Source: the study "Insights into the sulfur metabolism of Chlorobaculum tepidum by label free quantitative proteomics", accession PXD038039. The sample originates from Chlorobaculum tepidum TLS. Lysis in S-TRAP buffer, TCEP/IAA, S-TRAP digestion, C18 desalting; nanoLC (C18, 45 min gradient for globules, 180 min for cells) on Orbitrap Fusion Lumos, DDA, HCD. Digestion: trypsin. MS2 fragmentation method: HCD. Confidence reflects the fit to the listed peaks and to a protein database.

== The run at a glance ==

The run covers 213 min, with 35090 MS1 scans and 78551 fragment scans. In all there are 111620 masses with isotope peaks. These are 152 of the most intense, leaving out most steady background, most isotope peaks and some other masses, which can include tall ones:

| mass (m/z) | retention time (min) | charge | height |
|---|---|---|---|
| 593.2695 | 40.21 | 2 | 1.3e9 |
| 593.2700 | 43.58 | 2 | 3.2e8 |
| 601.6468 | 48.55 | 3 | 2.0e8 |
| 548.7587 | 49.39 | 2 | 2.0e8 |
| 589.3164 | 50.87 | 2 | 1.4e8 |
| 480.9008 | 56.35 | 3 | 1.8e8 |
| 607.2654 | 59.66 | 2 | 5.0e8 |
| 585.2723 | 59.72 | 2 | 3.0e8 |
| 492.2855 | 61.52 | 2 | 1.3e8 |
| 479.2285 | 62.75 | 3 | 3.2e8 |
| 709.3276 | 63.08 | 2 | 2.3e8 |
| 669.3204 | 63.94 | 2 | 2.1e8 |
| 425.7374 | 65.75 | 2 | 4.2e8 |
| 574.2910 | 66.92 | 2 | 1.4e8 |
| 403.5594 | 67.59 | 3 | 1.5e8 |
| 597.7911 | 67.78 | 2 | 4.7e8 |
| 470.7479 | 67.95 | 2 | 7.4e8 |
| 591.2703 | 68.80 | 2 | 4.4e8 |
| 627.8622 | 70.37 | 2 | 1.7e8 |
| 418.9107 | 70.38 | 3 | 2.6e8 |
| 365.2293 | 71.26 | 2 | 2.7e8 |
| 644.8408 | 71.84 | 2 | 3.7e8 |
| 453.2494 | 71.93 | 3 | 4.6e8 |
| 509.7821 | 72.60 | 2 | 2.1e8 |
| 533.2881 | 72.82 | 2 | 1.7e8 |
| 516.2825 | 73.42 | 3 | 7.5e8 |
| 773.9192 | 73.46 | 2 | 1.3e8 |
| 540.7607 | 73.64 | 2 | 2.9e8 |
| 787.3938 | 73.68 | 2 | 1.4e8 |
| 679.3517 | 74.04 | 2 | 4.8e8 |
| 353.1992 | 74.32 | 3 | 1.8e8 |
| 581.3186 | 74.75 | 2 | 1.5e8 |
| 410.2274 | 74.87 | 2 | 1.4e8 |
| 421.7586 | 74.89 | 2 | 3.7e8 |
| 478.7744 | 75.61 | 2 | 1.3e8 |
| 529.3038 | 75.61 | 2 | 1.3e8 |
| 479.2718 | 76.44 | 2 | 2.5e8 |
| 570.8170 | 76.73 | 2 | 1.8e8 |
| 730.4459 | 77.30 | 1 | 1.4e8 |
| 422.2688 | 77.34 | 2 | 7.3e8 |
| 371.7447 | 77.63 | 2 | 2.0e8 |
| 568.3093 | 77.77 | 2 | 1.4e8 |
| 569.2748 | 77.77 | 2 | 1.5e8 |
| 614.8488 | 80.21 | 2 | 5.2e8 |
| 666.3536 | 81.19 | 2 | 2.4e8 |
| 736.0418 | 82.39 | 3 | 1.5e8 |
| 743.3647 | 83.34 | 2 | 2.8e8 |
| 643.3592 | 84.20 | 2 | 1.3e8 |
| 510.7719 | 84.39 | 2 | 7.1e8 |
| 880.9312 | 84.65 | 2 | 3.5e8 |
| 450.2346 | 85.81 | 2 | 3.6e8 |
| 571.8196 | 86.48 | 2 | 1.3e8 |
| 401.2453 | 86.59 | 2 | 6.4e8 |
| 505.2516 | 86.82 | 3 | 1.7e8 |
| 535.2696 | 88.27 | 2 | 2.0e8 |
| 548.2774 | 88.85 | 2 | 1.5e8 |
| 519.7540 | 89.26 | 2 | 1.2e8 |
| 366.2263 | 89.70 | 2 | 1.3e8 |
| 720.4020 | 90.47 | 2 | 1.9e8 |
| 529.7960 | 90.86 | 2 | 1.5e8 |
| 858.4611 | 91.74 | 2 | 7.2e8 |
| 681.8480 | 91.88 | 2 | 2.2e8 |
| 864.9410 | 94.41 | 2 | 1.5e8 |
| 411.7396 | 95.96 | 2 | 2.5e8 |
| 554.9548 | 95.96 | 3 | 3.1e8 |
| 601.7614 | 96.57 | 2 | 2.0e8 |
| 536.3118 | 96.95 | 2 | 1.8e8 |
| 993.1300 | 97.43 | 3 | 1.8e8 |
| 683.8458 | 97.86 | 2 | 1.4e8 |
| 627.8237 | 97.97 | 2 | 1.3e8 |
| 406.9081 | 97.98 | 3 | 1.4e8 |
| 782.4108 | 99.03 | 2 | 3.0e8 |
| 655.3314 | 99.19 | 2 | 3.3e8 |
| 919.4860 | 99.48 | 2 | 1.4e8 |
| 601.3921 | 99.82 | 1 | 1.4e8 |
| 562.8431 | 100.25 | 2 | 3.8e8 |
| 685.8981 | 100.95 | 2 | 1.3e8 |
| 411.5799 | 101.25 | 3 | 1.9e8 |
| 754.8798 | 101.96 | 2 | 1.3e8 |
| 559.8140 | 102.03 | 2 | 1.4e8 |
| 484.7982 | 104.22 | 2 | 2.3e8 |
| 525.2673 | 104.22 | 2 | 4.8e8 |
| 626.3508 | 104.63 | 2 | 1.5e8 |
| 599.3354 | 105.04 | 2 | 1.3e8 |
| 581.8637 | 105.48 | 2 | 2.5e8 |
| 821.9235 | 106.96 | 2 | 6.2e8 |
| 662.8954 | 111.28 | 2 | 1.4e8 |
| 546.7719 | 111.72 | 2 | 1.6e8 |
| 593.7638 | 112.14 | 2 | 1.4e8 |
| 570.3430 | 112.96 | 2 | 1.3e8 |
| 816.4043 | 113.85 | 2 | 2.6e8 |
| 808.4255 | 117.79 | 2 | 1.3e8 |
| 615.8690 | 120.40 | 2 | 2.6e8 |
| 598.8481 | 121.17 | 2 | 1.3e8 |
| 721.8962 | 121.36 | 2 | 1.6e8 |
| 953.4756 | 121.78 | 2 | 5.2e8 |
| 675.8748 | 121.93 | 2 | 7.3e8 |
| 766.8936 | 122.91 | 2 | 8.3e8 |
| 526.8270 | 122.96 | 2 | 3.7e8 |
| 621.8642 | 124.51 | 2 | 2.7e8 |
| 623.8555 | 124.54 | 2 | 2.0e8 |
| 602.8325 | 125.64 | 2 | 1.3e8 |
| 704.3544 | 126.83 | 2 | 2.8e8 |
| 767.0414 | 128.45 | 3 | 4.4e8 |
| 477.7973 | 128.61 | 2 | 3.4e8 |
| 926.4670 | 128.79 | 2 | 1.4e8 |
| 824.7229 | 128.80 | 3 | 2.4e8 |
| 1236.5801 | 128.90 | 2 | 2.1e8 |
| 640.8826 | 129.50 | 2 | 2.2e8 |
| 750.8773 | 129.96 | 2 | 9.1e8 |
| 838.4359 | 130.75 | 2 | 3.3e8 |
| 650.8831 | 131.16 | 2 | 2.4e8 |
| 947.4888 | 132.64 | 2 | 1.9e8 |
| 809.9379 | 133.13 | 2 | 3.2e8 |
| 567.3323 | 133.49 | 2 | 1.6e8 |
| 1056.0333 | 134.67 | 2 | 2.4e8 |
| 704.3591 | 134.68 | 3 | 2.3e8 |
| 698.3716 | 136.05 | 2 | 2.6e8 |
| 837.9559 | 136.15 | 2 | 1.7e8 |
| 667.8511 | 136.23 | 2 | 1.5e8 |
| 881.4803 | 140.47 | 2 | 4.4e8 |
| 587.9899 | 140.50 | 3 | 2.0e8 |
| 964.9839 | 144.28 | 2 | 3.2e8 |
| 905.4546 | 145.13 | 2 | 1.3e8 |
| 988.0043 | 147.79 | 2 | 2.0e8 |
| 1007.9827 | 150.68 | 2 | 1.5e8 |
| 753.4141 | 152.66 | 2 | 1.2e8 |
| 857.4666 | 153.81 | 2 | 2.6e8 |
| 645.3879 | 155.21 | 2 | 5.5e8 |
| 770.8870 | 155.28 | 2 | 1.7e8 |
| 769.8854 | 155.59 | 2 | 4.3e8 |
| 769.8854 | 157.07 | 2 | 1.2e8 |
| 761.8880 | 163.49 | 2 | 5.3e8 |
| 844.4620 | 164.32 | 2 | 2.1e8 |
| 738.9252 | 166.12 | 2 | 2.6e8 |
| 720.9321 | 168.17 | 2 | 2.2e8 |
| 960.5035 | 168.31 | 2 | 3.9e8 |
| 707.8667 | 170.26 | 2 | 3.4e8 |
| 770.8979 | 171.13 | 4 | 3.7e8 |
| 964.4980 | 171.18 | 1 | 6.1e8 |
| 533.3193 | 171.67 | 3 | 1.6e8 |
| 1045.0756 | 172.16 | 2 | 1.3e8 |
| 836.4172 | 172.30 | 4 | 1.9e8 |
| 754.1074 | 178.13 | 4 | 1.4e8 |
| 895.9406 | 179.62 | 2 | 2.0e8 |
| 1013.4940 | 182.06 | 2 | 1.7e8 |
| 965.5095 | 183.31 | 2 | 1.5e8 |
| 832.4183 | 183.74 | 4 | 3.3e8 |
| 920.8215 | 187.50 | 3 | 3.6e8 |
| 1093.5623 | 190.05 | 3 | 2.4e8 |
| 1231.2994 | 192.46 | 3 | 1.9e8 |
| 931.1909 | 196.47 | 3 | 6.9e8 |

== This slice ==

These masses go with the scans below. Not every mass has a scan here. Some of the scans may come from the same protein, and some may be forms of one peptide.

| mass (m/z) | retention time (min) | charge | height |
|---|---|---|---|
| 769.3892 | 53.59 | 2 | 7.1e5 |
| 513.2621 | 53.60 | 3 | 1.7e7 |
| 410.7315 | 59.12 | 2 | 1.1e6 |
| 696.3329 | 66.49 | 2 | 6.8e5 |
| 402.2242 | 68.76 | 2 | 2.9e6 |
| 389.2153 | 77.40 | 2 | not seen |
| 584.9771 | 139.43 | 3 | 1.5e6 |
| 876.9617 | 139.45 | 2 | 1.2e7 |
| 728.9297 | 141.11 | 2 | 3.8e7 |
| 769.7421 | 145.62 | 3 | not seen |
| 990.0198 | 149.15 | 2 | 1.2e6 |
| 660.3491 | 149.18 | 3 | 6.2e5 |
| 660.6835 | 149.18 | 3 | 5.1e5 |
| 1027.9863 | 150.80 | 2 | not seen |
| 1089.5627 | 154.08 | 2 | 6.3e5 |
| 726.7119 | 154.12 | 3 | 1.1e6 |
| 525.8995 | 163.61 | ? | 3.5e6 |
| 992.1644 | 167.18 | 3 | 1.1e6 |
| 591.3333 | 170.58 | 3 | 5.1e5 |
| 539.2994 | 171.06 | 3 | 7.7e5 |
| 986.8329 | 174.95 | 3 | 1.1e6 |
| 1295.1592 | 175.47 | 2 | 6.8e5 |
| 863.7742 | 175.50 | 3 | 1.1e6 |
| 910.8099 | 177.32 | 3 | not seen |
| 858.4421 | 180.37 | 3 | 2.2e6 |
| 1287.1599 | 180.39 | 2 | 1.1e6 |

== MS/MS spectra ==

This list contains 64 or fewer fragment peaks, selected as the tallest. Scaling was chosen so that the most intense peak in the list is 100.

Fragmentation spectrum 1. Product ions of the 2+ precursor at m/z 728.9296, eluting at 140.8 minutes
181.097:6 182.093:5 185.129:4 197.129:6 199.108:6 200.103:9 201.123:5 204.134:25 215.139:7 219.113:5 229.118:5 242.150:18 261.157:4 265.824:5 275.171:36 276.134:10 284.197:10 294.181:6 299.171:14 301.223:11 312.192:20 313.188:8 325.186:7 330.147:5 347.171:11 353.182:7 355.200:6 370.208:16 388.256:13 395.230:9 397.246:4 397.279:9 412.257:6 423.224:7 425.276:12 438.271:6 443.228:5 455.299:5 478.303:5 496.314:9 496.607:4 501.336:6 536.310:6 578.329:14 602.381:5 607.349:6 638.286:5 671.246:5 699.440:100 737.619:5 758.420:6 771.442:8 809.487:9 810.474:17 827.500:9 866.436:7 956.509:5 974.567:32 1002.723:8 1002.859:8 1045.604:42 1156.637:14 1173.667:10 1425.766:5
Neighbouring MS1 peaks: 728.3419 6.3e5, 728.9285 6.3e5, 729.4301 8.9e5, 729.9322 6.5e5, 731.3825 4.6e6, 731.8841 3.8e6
Peaks accounted for:
m/z 974.567: y8
m/z 1045.604: y9 +A
m/z 299.171: b3 +QVA
m/z 412.257: b4 +L
m/z 699.440: y6-NH3
m/z 827.500: y7-H2O
m/z 395.230: b4-NH3
m/z 284.197: int. VAL
Putative peptide: QVALAEEIATKRK [weak, 40%]
Source protein: FusA/NodT family protein (CT0376, Q8KFF1), if the peptide is right

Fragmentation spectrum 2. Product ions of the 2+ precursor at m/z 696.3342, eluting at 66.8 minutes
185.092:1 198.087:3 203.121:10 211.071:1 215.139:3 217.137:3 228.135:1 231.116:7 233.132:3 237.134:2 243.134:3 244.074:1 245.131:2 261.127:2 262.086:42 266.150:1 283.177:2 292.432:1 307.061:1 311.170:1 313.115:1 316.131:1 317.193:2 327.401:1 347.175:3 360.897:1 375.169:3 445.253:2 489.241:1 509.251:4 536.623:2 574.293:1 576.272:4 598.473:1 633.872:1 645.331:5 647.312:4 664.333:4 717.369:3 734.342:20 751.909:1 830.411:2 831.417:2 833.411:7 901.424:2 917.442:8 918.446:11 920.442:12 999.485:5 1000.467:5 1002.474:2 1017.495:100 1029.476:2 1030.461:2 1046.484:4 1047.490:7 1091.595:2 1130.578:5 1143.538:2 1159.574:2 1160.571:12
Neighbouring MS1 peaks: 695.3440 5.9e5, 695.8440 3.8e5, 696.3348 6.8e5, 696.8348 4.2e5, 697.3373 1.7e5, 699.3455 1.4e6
Peaks accounted for:
m/z 489.241: y5
m/z 576.272: y6 +S
m/z 647.312: y7 +A
m/z 734.342: y8 +S
m/z 833.411: y9 +V
m/z 920.442: y10 +S
m/z 1017.495: y11 +P
m/z 509.251: y11^2+
m/z 1130.578: y12 +L
m/z 262.086: b3 +GGM[+15.9949]
m/z 375.169: b4 +L
m/z 999.485: y11-H2O
m/z 1000.467: y11-NH3
m/z 198.087: b3-CH4SO
m/z 244.074: b3-H2O
m/z 311.170: b4-CH4SO
m/z 347.175: a4
m/z 664.333: p-CH4SO^2+
m/z 185.092: int. PS
m/z 233.132: int. M[+15.9949]L-CO
m/z 261.127: int. M[+15.9949]L
Putative peptide: GGM[+15.9949]LPSVSASAGGER [very strong, 99%]
Source protein: FusA/NodT family protein (CT0376, Q8KFF1)
Likely interfering peptide: VMLESNAAEQAAR, charge 2, m/z 695.34; its peaks: b2 231.116, y3 317.193, y4 445.253, y5 574.293, y6 645.331, y8 830.411, y9 917.442, y10 1046.484, y11 1159.574

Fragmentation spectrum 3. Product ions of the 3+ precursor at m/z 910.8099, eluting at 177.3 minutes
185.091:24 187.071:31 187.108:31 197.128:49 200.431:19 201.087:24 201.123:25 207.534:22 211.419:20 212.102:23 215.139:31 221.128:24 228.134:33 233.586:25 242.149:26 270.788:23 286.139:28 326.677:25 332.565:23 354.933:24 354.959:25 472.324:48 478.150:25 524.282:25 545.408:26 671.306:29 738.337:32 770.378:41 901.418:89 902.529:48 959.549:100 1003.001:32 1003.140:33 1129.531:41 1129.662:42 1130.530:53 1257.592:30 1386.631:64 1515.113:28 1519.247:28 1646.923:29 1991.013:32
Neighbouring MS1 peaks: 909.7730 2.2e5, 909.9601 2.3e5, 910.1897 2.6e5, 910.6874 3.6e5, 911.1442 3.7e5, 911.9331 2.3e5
Peaks accounted for:
m/z 472.324: y4
m/z 902.529: y8
m/z 959.549: y9 +G
m/z 1129.662: y11 +GL
m/z 221.128: b4^2+
m/z 671.306: b6 +DD
m/z 770.378: b7 +V
m/z 901.418: b8 +M
m/z 1129.531: b10 +ID
m/z 1257.592: b12 +GA
m/z 1386.631: b13 +E
m/z 228.134: int. GLG
m/z 286.139: int. IDG
m/z 1130.530: b10 13C
Putative peptide: RGINDDVMIDGAEITGLGTLTDIAIR isolated at M+1 [strong, 90%]
Source protein: DsrE protein (dsrE, Q8KE37)

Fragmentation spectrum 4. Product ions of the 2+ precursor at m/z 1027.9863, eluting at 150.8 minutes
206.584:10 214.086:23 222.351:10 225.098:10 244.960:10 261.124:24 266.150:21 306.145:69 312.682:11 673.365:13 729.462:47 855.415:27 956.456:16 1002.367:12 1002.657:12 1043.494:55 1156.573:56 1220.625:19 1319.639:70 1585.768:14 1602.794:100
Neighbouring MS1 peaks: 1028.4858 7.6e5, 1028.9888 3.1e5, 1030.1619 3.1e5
Peaks accounted for:
m/z 855.415: y8
m/z 956.456: y9 +T
m/z 1043.494: y10 +S
m/z 1156.573: y11 +L
m/z 1319.639: y12 +Y
m/z 1602.794: y15 +PSV
m/z 306.145: b3 +SAF
m/z 1585.768: y15-NH3
Putative peptide: SAFM[+15.9949]PSVYLSTGFGNSAFR [strong, 90%]
Source protein: FusA/NodT family protein (CT0376, Q8KFF1)

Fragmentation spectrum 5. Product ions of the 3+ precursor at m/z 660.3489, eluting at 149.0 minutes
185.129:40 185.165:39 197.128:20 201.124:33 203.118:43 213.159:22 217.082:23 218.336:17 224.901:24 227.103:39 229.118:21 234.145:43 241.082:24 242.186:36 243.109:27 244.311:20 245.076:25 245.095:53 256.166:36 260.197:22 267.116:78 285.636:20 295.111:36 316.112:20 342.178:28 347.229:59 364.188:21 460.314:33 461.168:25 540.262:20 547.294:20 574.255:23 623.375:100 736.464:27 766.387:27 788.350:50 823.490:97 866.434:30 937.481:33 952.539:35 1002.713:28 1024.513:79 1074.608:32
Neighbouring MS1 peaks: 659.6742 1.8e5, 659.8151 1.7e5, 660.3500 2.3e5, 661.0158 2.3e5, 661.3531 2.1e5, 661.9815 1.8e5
Peaks accounted for:
m/z 260.197: y2 +LK
m/z 347.229: y3 +S
m/z 460.314: y4 +L
m/z 623.375: y5 +Y
m/z 736.464: y6 +L
m/z 823.490: y7 +S
m/z 952.539: y8 +E
m/z 242.186: a3
m/z 316.112: int. ADE
m/z 342.178: int. VNQ
m/z 364.188: int. SLY
Putative peptide: AVVNQLSADEESLYLSLK [strong, 90%]
Source protein: FusA/NodT family protein (CT0376, Q8KFF1)

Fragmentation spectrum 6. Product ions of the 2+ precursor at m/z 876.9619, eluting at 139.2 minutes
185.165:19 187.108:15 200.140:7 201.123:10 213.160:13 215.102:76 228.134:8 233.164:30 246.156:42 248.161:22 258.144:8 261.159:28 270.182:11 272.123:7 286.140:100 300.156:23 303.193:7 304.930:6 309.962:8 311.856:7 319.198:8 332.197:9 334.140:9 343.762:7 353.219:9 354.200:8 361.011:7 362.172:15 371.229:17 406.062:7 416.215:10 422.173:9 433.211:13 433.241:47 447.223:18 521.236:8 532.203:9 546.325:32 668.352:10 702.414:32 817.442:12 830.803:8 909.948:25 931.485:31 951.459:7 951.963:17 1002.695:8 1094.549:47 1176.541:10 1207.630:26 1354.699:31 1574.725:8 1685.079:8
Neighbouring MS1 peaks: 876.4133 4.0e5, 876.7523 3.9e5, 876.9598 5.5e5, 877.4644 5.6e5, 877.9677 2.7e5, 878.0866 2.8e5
Peaks accounted for:
m/z 248.161: y2 +TK
m/z 319.198: y3 +A
m/z 433.241: y4 +N
m/z 546.325: y5 +I
m/z 702.414: y7 +GV
m/z 817.442: y8 +D
m/z 931.485: y9 +N
m/z 1094.549: y10 +Y
m/z 1207.630: y11 +L
m/z 1354.699: y12 +F
m/z 215.102: b2 +VD
m/z 286.140: b3 +A
m/z 416.215: y4-NH3
m/z 187.108: a2
m/z 258.144: a3
m/z 185.165: int. VI-CO
m/z 200.140: int. IN-CO
m/z 213.160: int. VI
m/z 228.134: int. IN
m/z 233.164: int. IF-CO
m/z 261.159: int. IF
m/z 270.182: int. GVI
m/z 272.123: int. DGV
m/z 300.156: int. DAI
m/z 332.197: int. AIF
m/z 447.223: int. DAIF
Putative peptide: VDAIFLYNDGVINATK [very strong, 99%]
Source protein: DsrE protein (dsrE, Q8KE37)

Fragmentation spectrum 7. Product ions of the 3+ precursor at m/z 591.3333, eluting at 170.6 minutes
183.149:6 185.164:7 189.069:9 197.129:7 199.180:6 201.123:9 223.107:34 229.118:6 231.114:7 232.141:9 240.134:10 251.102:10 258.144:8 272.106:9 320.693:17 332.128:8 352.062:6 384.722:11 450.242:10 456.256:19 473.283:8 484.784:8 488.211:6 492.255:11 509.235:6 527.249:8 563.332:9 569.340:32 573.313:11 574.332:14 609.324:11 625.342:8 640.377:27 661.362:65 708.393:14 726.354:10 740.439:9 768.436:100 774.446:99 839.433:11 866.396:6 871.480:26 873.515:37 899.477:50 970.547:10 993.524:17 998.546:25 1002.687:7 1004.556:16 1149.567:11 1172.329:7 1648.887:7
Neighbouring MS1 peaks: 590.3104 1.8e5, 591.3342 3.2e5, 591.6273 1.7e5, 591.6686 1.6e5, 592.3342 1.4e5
Peaks accounted for:
m/z 232.141: y2 +GR
m/z 473.283: y4 +QL
m/z 574.332: y5 +T
m/z 661.362: y6 +S
m/z 774.446: y7 +L
m/z 873.515: y8 +V
m/z 1004.556: y9 +M
m/z 456.256: b4
m/z 569.340: b5 +L
m/z 640.377: b6 +A
m/z 320.693: b6^2+
m/z 768.436: b7 +Q
m/z 384.722: b7^2+
m/z 899.477: b8 +M
m/z 450.242: b8^2+
m/z 998.546: b9 +V
m/z 740.439: a7
m/z 871.480: a8
m/z 970.547: a9
m/z 201.123: int. LS
m/z 229.118: int. LD
m/z 231.114: int. MV
Putative peptide: RALDLAQMVLSTQLGR [very strong, 99%]
Source protein: FusA/NodT family protein (CT0376, Q8KFF1)

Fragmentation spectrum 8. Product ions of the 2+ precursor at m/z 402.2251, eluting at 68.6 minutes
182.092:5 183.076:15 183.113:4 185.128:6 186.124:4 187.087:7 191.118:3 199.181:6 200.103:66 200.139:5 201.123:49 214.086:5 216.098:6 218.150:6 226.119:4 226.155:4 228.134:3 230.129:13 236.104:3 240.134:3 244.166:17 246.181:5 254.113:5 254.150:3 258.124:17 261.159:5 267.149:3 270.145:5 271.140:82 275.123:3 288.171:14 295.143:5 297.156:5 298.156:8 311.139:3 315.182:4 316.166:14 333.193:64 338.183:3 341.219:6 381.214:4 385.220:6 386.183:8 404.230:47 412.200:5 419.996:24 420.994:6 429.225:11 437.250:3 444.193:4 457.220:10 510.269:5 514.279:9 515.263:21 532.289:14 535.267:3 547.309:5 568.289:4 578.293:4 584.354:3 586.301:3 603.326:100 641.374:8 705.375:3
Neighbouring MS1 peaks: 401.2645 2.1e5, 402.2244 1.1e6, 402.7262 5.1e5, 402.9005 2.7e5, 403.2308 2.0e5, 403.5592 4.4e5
Peaks accounted for:
m/z 333.193: y2 +WK
m/z 404.230: y3 +A
m/z 532.289: y4 +Q
m/z 603.326: y5 +A
m/z 201.123: b2 +SL
m/z 315.182: y2-H2O
m/z 316.166: y2-NH3
m/z 514.279: y4-H2O
m/z 515.263: y4-NH3
m/z 586.301: y5-NH3
m/z 183.113: b2-H2O
m/z 254.150: b3-H2O
m/z 244.166: a3
m/z 185.128: int. LA
m/z 200.103: int. AQ
m/z 230.129: int. AW-CO
m/z 258.124: int. AW
m/z 271.140: int. AQA
m/z 386.183: int. QAW
m/z 457.220: int. AQAW
Putative peptide: SLAQAWK [very strong, 99%]
Source protein: FusA/NodT family protein (CT0376, Q8KFF1)

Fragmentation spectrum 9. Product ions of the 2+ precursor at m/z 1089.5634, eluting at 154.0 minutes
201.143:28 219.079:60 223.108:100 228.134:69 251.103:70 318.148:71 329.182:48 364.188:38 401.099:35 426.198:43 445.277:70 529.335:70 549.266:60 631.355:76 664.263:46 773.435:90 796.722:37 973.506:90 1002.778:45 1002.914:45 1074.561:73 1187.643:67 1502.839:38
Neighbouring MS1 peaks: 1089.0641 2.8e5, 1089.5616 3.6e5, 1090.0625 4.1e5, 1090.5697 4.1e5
Peaks accounted for:
m/z 445.277: y4
m/z 631.355: y5 +W
m/z 773.435: y7 +AA
m/z 973.506: y9 +AE
m/z 1074.561: y10 +T
m/z 1187.643: y11 +L
m/z 251.103: b2 +SY
m/z 364.188: b3 +L
m/z 549.266: b5 +NA
m/z 329.182: y3-NH3
m/z 223.108: a2
m/z 228.134: int. LN
Putative peptide: SYLNAQSNLLTAEAAWVQAK [strong, 90%]
Source protein: FusA/NodT family protein (CT0376, Q8KFF1)

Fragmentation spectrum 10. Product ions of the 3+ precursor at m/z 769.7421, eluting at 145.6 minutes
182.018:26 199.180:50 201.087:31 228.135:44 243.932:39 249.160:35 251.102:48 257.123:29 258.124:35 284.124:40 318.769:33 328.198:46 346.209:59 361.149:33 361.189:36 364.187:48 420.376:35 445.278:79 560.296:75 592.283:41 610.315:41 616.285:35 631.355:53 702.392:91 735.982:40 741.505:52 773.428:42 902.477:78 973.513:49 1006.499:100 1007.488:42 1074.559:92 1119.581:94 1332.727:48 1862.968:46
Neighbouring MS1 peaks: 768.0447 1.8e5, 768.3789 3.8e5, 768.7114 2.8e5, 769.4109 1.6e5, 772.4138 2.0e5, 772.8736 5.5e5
Peaks accounted for:
m/z 346.209: y3 +QAK
m/z 445.278: y4 +V
m/z 631.355: y5 +W
m/z 702.392: y6 +A
m/z 773.428: y7 +A
m/z 902.477: y8 +E
m/z 973.513: y9 +A
m/z 1074.559: y10 +T
m/z 1006.499: b9
m/z 1119.581: b10 +L
m/z 560.296: b10^2+
m/z 328.198: y3-H2O
m/z 361.189: b3-H2O
m/z 201.087: int. AE
m/z 228.135: int. LN
m/z 251.102: int. SY
m/z 258.124: int. AW
m/z 364.187: int. SYL
Putative peptide: KSYLNAQSNLLTAEAAWVQAK isolated at M+1 [very strong, 99%]
Source protein: FusA/NodT family protein (CT0376, Q8KFF1)

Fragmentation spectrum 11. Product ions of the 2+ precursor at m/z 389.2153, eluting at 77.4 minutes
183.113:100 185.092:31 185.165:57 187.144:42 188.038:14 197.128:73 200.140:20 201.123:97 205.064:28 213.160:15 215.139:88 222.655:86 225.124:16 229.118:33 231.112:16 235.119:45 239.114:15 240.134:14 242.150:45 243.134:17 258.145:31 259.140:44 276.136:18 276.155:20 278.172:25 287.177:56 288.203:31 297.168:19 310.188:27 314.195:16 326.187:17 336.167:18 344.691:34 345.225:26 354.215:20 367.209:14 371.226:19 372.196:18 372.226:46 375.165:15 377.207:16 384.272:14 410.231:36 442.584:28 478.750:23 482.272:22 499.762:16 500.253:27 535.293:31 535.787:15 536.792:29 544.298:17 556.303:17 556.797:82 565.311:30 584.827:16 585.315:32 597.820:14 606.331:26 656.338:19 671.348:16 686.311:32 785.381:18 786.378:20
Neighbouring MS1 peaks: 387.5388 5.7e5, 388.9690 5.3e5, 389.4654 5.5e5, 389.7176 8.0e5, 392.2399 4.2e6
Peaks accounted for: nothing assigned
Putative peptide: no reliable match

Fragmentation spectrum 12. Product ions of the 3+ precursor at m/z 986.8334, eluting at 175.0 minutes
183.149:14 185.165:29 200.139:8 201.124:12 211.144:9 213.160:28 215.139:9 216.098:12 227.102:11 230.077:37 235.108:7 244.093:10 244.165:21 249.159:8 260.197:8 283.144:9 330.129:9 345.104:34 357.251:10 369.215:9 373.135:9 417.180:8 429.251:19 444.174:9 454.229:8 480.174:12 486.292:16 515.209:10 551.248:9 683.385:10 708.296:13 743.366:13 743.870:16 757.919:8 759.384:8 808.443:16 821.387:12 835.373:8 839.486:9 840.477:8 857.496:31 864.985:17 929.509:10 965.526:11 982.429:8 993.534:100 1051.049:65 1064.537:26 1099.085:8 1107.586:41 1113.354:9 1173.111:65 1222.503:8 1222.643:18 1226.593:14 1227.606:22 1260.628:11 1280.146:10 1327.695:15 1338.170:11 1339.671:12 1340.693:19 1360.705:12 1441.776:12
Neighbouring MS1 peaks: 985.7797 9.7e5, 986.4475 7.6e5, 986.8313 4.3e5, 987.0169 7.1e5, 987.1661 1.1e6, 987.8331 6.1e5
Peaks accounted for:
m/z 857.496: y7
m/z 429.251: y7^2+
m/z 757.919: y14^2+
m/z 808.443: y15^2+ +T
m/z 864.985: y16^2+ +I
m/z 929.509: y17^2+ +E
m/z 993.534: y19^2+ +GA
m/z 1051.049: y20^2+ +D
m/z 1107.586: y21^2+ +I
m/z 1173.111: y22^2+ +M
m/z 1222.643: y23^2+ +V
m/z 515.209: b5
m/z 839.486: y7-H2O
m/z 840.477: y7-NH3
m/z 1327.695: y12-NH3
m/z 1099.085: y21-NH3^2+
m/z 215.139: int. IT
m/z 230.077: int. ND
m/z 244.093: int. DGA
m/z 330.129: int. DDV
m/z 345.104: int. NDD
m/z 373.135: int. DGAE
m/z 417.180: int. MIDG
m/z 444.174: int. NDDV
Putative peptide: GINDDVMIDGAEITGLGTLTDIAIRNDR [strong, 90%]
Source protein: DsrE protein (dsrE, Q8KE37)

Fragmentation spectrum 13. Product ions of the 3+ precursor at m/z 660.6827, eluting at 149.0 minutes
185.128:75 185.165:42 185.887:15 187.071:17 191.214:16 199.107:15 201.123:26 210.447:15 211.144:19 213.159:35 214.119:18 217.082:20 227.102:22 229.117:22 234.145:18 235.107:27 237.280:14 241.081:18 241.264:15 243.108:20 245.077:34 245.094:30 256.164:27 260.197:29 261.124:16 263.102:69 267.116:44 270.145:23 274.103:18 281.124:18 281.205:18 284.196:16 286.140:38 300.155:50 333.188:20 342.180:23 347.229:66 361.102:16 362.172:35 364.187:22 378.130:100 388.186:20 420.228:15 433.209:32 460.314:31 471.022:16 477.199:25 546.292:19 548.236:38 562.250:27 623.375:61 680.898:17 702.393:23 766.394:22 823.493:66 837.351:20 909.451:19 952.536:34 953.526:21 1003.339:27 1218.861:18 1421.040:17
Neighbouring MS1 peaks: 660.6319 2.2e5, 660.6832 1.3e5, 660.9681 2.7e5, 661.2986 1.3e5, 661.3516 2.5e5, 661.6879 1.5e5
Peaks accounted for:
m/z 260.197: y2 +LK
m/z 347.229: y3 +S
m/z 460.314: y4 +L
m/z 623.375: y5 +Y
m/z 823.493: y7 +SL
m/z 952.536: y8 +E
Putative peptide: AVVNQLSADEESLYLSLK isolated at M+1 [strong, 90%]
Source protein: FusA/NodT family protein (CT0376, Q8KFF1)

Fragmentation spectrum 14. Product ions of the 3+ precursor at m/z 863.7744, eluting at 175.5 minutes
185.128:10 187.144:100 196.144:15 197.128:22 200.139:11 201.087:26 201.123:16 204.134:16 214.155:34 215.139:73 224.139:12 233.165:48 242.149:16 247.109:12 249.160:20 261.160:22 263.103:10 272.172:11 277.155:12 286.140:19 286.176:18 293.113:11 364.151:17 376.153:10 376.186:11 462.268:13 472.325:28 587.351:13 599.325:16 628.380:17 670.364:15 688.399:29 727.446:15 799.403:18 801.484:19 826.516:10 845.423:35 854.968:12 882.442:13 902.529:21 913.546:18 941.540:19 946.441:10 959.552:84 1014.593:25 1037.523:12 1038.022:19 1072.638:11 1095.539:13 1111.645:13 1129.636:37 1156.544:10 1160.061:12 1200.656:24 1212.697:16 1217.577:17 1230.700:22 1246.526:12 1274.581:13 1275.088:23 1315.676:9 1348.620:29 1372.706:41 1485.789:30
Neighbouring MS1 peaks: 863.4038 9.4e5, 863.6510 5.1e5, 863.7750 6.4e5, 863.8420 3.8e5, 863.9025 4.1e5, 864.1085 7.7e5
Peaks accounted for:
m/z 472.325: y4
m/z 587.351: y5 +D
m/z 688.399: y6 +T
m/z 801.484: y7 +L
m/z 902.529: y8 +T
m/z 959.552: y9 +G
m/z 1072.638: y10 +L
m/z 1230.700: y12 +TG
m/z 1246.526: b12
m/z 941.540: y9-H2O
m/z 1111.645: y11-H2O
m/z 1212.697: y12-H2O
m/z 286.140: int. IDG
m/z 376.153: int. M[+15.9949]ID
Putative peptide: GINDDVM[+15.9949]IDGAEITGLGTLTDIAIR [strong, 90%]
Source protein: DsrE protein (dsrE, Q8KE37)

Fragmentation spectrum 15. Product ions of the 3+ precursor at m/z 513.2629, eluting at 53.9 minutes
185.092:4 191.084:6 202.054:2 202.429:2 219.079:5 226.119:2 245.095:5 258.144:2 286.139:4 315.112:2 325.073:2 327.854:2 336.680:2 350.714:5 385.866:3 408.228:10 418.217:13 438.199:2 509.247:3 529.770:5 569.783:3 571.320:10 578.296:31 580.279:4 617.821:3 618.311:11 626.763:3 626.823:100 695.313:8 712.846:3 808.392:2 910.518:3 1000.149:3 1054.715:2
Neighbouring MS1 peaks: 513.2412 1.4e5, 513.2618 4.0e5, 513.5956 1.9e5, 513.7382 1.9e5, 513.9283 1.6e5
Peaks accounted for:
m/z 350.714: y6^2+
m/z 408.228: y7^2+ +D
m/z 529.770: y9^2+ +QD
m/z 578.296: y10^2+ +P
m/z 626.823: y11^2+ +P
m/z 418.217: y11^3+
m/z 712.846: y13^2+ +GD
m/z 286.139: b3 +LGD
m/z 569.783: y10-NH3^2+
m/z 617.821: y11-H2O^2+
m/z 618.311: y11-NH3^2+
m/z 258.144: a3
m/z 226.119: int. PQ
m/z 438.199: int. DPPQ
Putative peptide: LGDPPQDDRNIAAR [strong, 90%]
Source protein: DsrE protein (dsrE, Q8KE37)

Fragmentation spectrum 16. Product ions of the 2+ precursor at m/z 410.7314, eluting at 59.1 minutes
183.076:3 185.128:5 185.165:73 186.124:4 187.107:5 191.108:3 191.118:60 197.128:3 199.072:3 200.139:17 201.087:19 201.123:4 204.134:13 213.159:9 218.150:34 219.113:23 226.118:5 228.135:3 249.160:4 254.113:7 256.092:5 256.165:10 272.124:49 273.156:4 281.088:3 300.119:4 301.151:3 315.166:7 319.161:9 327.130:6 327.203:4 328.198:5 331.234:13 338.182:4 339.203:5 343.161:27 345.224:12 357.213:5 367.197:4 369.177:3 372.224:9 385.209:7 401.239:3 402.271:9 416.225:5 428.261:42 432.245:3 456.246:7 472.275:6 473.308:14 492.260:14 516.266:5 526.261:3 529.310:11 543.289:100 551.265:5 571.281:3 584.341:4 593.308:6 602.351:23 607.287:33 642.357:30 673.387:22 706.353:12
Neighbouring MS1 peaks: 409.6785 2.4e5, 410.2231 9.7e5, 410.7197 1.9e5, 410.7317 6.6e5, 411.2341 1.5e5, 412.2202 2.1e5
Peaks accounted for:
m/z 218.150: y2 +AK
m/z 331.234: y3 +I
m/z 402.271: y4 +A
m/z 473.308: y5 +A
m/z 602.351: y6 +E
m/z 673.387: y7 +A
m/z 219.113: b2 +FA
m/z 200.139: y2-H2O
m/z 201.123: y2-NH3
m/z 584.341: y6-H2O
m/z 191.118: a2
m/z 254.113: int. AEA-H2O
m/z 256.165: int. AAI
m/z 272.124: int. AEA
m/z 327.203: int. AAIA
m/z 343.161: int. AEAA
m/z 385.209: int. EAAI
Putative peptide: FAEAAIAK [very strong, 99%]
Source protein: DsrE protein (dsrE, Q8KE37)
Likely interfering peptide: LVDM[+15.9949]GLR, charge 2, m/z 410.22; its peaks: b2 213.159, y3 345.224, y4 492.260, y5 607.287, y6 706.353

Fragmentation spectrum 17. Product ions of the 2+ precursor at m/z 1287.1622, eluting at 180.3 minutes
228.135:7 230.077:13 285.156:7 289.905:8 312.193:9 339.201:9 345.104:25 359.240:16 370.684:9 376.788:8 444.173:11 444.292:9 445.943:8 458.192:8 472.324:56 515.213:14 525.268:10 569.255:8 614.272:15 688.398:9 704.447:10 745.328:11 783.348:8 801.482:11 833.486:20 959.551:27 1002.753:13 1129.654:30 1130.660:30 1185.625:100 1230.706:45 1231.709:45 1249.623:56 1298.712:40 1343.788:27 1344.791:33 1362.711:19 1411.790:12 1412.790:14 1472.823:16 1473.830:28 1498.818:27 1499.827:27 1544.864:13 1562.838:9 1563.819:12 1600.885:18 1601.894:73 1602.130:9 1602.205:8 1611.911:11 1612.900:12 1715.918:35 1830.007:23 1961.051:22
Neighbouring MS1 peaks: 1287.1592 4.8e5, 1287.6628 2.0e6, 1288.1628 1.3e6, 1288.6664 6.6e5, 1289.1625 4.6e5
Against scan 14, this peptide measures about 15.99 Da lighter. Shared peaks include scan 14's y4, y6, y7, y9 and y12.
Peaks accounted for:
m/z 359.240: y3 +AIR
m/z 472.324: y4 +I
m/z 688.398: y6 +TD
m/z 801.482: y7 +L
m/z 959.551: y9 +GT
m/z 1129.654: y11 +GL
m/z 1230.706: y12 +T
m/z 1343.788: y13 +I
m/z 1472.823: y14 +E
m/z 1600.885: y16 +GA
m/z 1715.918: y17 +D
m/z 285.156: b3 +GIN
m/z 515.213: b5 +DD
m/z 614.272: b6 +V
m/z 228.135: int. GLG
m/z 345.104: int. NDD
m/z 444.173: int. NDDV
m/z 1130.660: y11 13C
m/z 1231.709: y12 13C
m/z 1344.791: y13 13C
m/z 1473.830: y14 13C
Putative peptide: GINDDVMIDGAEITGLGTLTDIAIR [very strong, 99%]
Source protein: DsrE protein (dsrE, Q8KE37)

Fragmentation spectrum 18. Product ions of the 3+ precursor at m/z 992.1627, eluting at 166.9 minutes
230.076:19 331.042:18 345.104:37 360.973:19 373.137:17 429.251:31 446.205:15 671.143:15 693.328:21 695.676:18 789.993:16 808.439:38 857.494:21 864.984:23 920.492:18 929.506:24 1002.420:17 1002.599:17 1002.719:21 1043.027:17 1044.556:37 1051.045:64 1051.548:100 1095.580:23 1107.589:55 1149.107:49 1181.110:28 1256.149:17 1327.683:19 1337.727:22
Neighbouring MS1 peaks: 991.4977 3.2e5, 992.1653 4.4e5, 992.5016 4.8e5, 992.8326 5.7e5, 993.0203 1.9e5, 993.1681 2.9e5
Compared with scan 12, this peptide measures about 15.99 Da heavier. Shared peaks include that scan's y7, y7^2+, y15^2+, y16^2+, y17^2+, y20^2+ and y21^2+. Shifted by that mass, divided by the ion's charge: that scan's y22^2+ to 1181.110.
Peaks accounted for:
m/z 857.494: y7
m/z 429.251: y7^2+
m/z 808.439: y15^2+
m/z 864.984: y16^2+ +I
m/z 929.506: y17^2+ +E
m/z 1051.045: y20^2+ +DGA
m/z 1107.589: y21^2+ +I
m/z 1181.110: y22^2+ +M[+15.9949]
m/z 1327.683: y12-NH3
m/z 920.492: y17-H2O^2+
m/z 1149.107: y22-CH4SO^2+
m/z 345.104: int. NDD
m/z 373.137: int. DGAE
m/z 1051.548: y20^2+ 13C
Putative peptide: GINDDVM[+15.9949]IDGAEITGLGTLTDIAIRNDR [strong, 90%]
Source protein: DsrE protein (dsrE, Q8KE37)

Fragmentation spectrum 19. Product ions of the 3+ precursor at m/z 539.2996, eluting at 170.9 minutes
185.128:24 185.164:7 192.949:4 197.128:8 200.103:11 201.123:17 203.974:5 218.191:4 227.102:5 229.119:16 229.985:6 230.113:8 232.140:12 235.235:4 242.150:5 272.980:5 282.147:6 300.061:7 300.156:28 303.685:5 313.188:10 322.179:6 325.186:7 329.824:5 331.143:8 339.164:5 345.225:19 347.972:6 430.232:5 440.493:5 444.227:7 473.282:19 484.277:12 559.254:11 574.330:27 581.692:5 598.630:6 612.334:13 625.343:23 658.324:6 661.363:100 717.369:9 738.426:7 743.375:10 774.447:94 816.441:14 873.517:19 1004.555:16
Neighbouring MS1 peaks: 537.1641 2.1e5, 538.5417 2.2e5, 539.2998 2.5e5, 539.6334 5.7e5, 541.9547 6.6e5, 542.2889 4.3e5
Relative to scan 7, this peptide measures about 156.10 Da lighter. The peaks in common include that scan's y2, y4, y5, y6, y7, y8 and y9. Shifted by that mass: that scan's b4 to 300.156 (b3 here), b6 to 484.277 (b5 here), b7 to 612.334 (b6 here), b8 to 743.375 (b7 here).
Peaks accounted for:
m/z 232.140: y2 +GR
m/z 345.225: y3 +L
m/z 473.282: y4 +Q
m/z 574.330: y5 +T
m/z 661.363: y6 +S
m/z 774.447: y7 +L
m/z 873.517: y8 +V
m/z 1004.555: y9 +M
m/z 185.128: b2 +AL
m/z 300.156: b3 +D
m/z 484.277: b5 +LA
m/z 612.334: b6 +Q
m/z 743.375: b7 +M
m/z 322.179: y6-H2O^2+
m/z 282.147: b3-H2O
m/z 200.103: int. AQ
m/z 201.123: int. LS
m/z 229.119: int. LD
m/z 230.113: int. TQ
m/z 242.150: int. QL
m/z 313.188: int. LAQ
m/z 331.143: int. AQM
m/z 430.232: int. LSTQ
m/z 444.227: int. LAQM
Putative peptide: ALDLAQMVLSTQLGR [very strong, 99%]
Source protein: FusA/NodT family protein (CT0376, Q8KFF1)

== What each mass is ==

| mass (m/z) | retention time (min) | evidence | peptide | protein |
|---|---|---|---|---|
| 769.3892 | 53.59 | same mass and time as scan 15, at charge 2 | LGDPPQDDRNIAAR | dsrE |
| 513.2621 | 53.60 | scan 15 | LGDPPQDDRNIAAR | dsrE |
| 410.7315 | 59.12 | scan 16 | FAEAAIAK | dsrE |
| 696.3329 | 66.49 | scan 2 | GGM[+15.9949]LPSVSASAGGER | FusA/NodT family protein (Q8KFF1) |
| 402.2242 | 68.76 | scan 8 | SLAQAWK | FusA/NodT family protein (Q8KFF1) |
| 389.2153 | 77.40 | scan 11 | no label | - |
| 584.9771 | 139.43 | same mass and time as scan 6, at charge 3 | VDAIFLYNDGVINATK | dsrE |
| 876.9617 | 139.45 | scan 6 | VDAIFLYNDGVINATK | dsrE |
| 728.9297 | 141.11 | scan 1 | QVALAEEIATKRK (only a guess) | FusA/NodT family protein (Q8KFF1), if the peptide is right |
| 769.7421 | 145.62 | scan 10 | KSYLNAQSNLLTAEAAWVQAK isolated at M+1 | FusA/NodT family protein (Q8KFF1) |
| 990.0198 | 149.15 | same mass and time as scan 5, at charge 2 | AVVNQLSADEESLYLSLK | FusA/NodT family protein (Q8KFF1) |
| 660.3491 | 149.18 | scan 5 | AVVNQLSADEESLYLSLK | FusA/NodT family protein (Q8KFF1) |
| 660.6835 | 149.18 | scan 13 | AVVNQLSADEESLYLSLK isolated at M+1 | FusA/NodT family protein (Q8KFF1) |
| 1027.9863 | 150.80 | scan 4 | SAFM[+15.9949]PSVYLSTGFGNSAFR | FusA/NodT family protein (Q8KFF1) |
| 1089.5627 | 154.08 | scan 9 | SYLNAQSNLLTAEAAWVQAK | FusA/NodT family protein (Q8KFF1) |
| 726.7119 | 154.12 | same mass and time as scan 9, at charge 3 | SYLNAQSNLLTAEAAWVQAK | FusA/NodT family protein (Q8KFF1) |
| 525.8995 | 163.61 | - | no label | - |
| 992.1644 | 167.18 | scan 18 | GINDDVM[+15.9949]IDGAEITGLGTLTDIAIRNDR | dsrE |
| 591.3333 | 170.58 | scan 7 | RALDLAQMVLSTQLGR | FusA/NodT family protein (Q8KFF1) |
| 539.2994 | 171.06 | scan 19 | ALDLAQMVLSTQLGR | FusA/NodT family protein (Q8KFF1) |
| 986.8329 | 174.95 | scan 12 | GINDDVMIDGAEITGLGTLTDIAIRNDR | dsrE |
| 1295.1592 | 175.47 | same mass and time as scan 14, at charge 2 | GINDDVM[+15.9949]IDGAEITGLGTLTDIAIR | dsrE |
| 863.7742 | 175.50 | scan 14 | GINDDVM[+15.9949]IDGAEITGLGTLTDIAIR | dsrE |
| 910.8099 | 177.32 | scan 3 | RGINDDVMIDGAEITGLGTLTDIAIR isolated at M+1 | dsrE |
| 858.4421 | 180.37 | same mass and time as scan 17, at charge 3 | GINDDVMIDGAEITGLGTLTDIAIR | dsrE |
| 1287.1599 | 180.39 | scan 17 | GINDDVMIDGAEITGLGTLTDIAIR | dsrE |

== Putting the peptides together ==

- Scans 2, 4, 5, 7, 8, 9, 10, 13 and 19: 8 peptides of FusA/NodT family protein (CT0376, Q8KFF1). These scans cover residues 77-91, 212-227, 280-298, 332-349, 351-357 and 409-429 of its 436 residues. Scan 1 may belong here too.
- Scans 3, 6, 12, 14, 15, 16, 17 and 18: 6 peptides of DsrE protein (dsrE, Q8KE37). These scans cover residues 23-30, 34-63 and 85-113 of its 119 residues.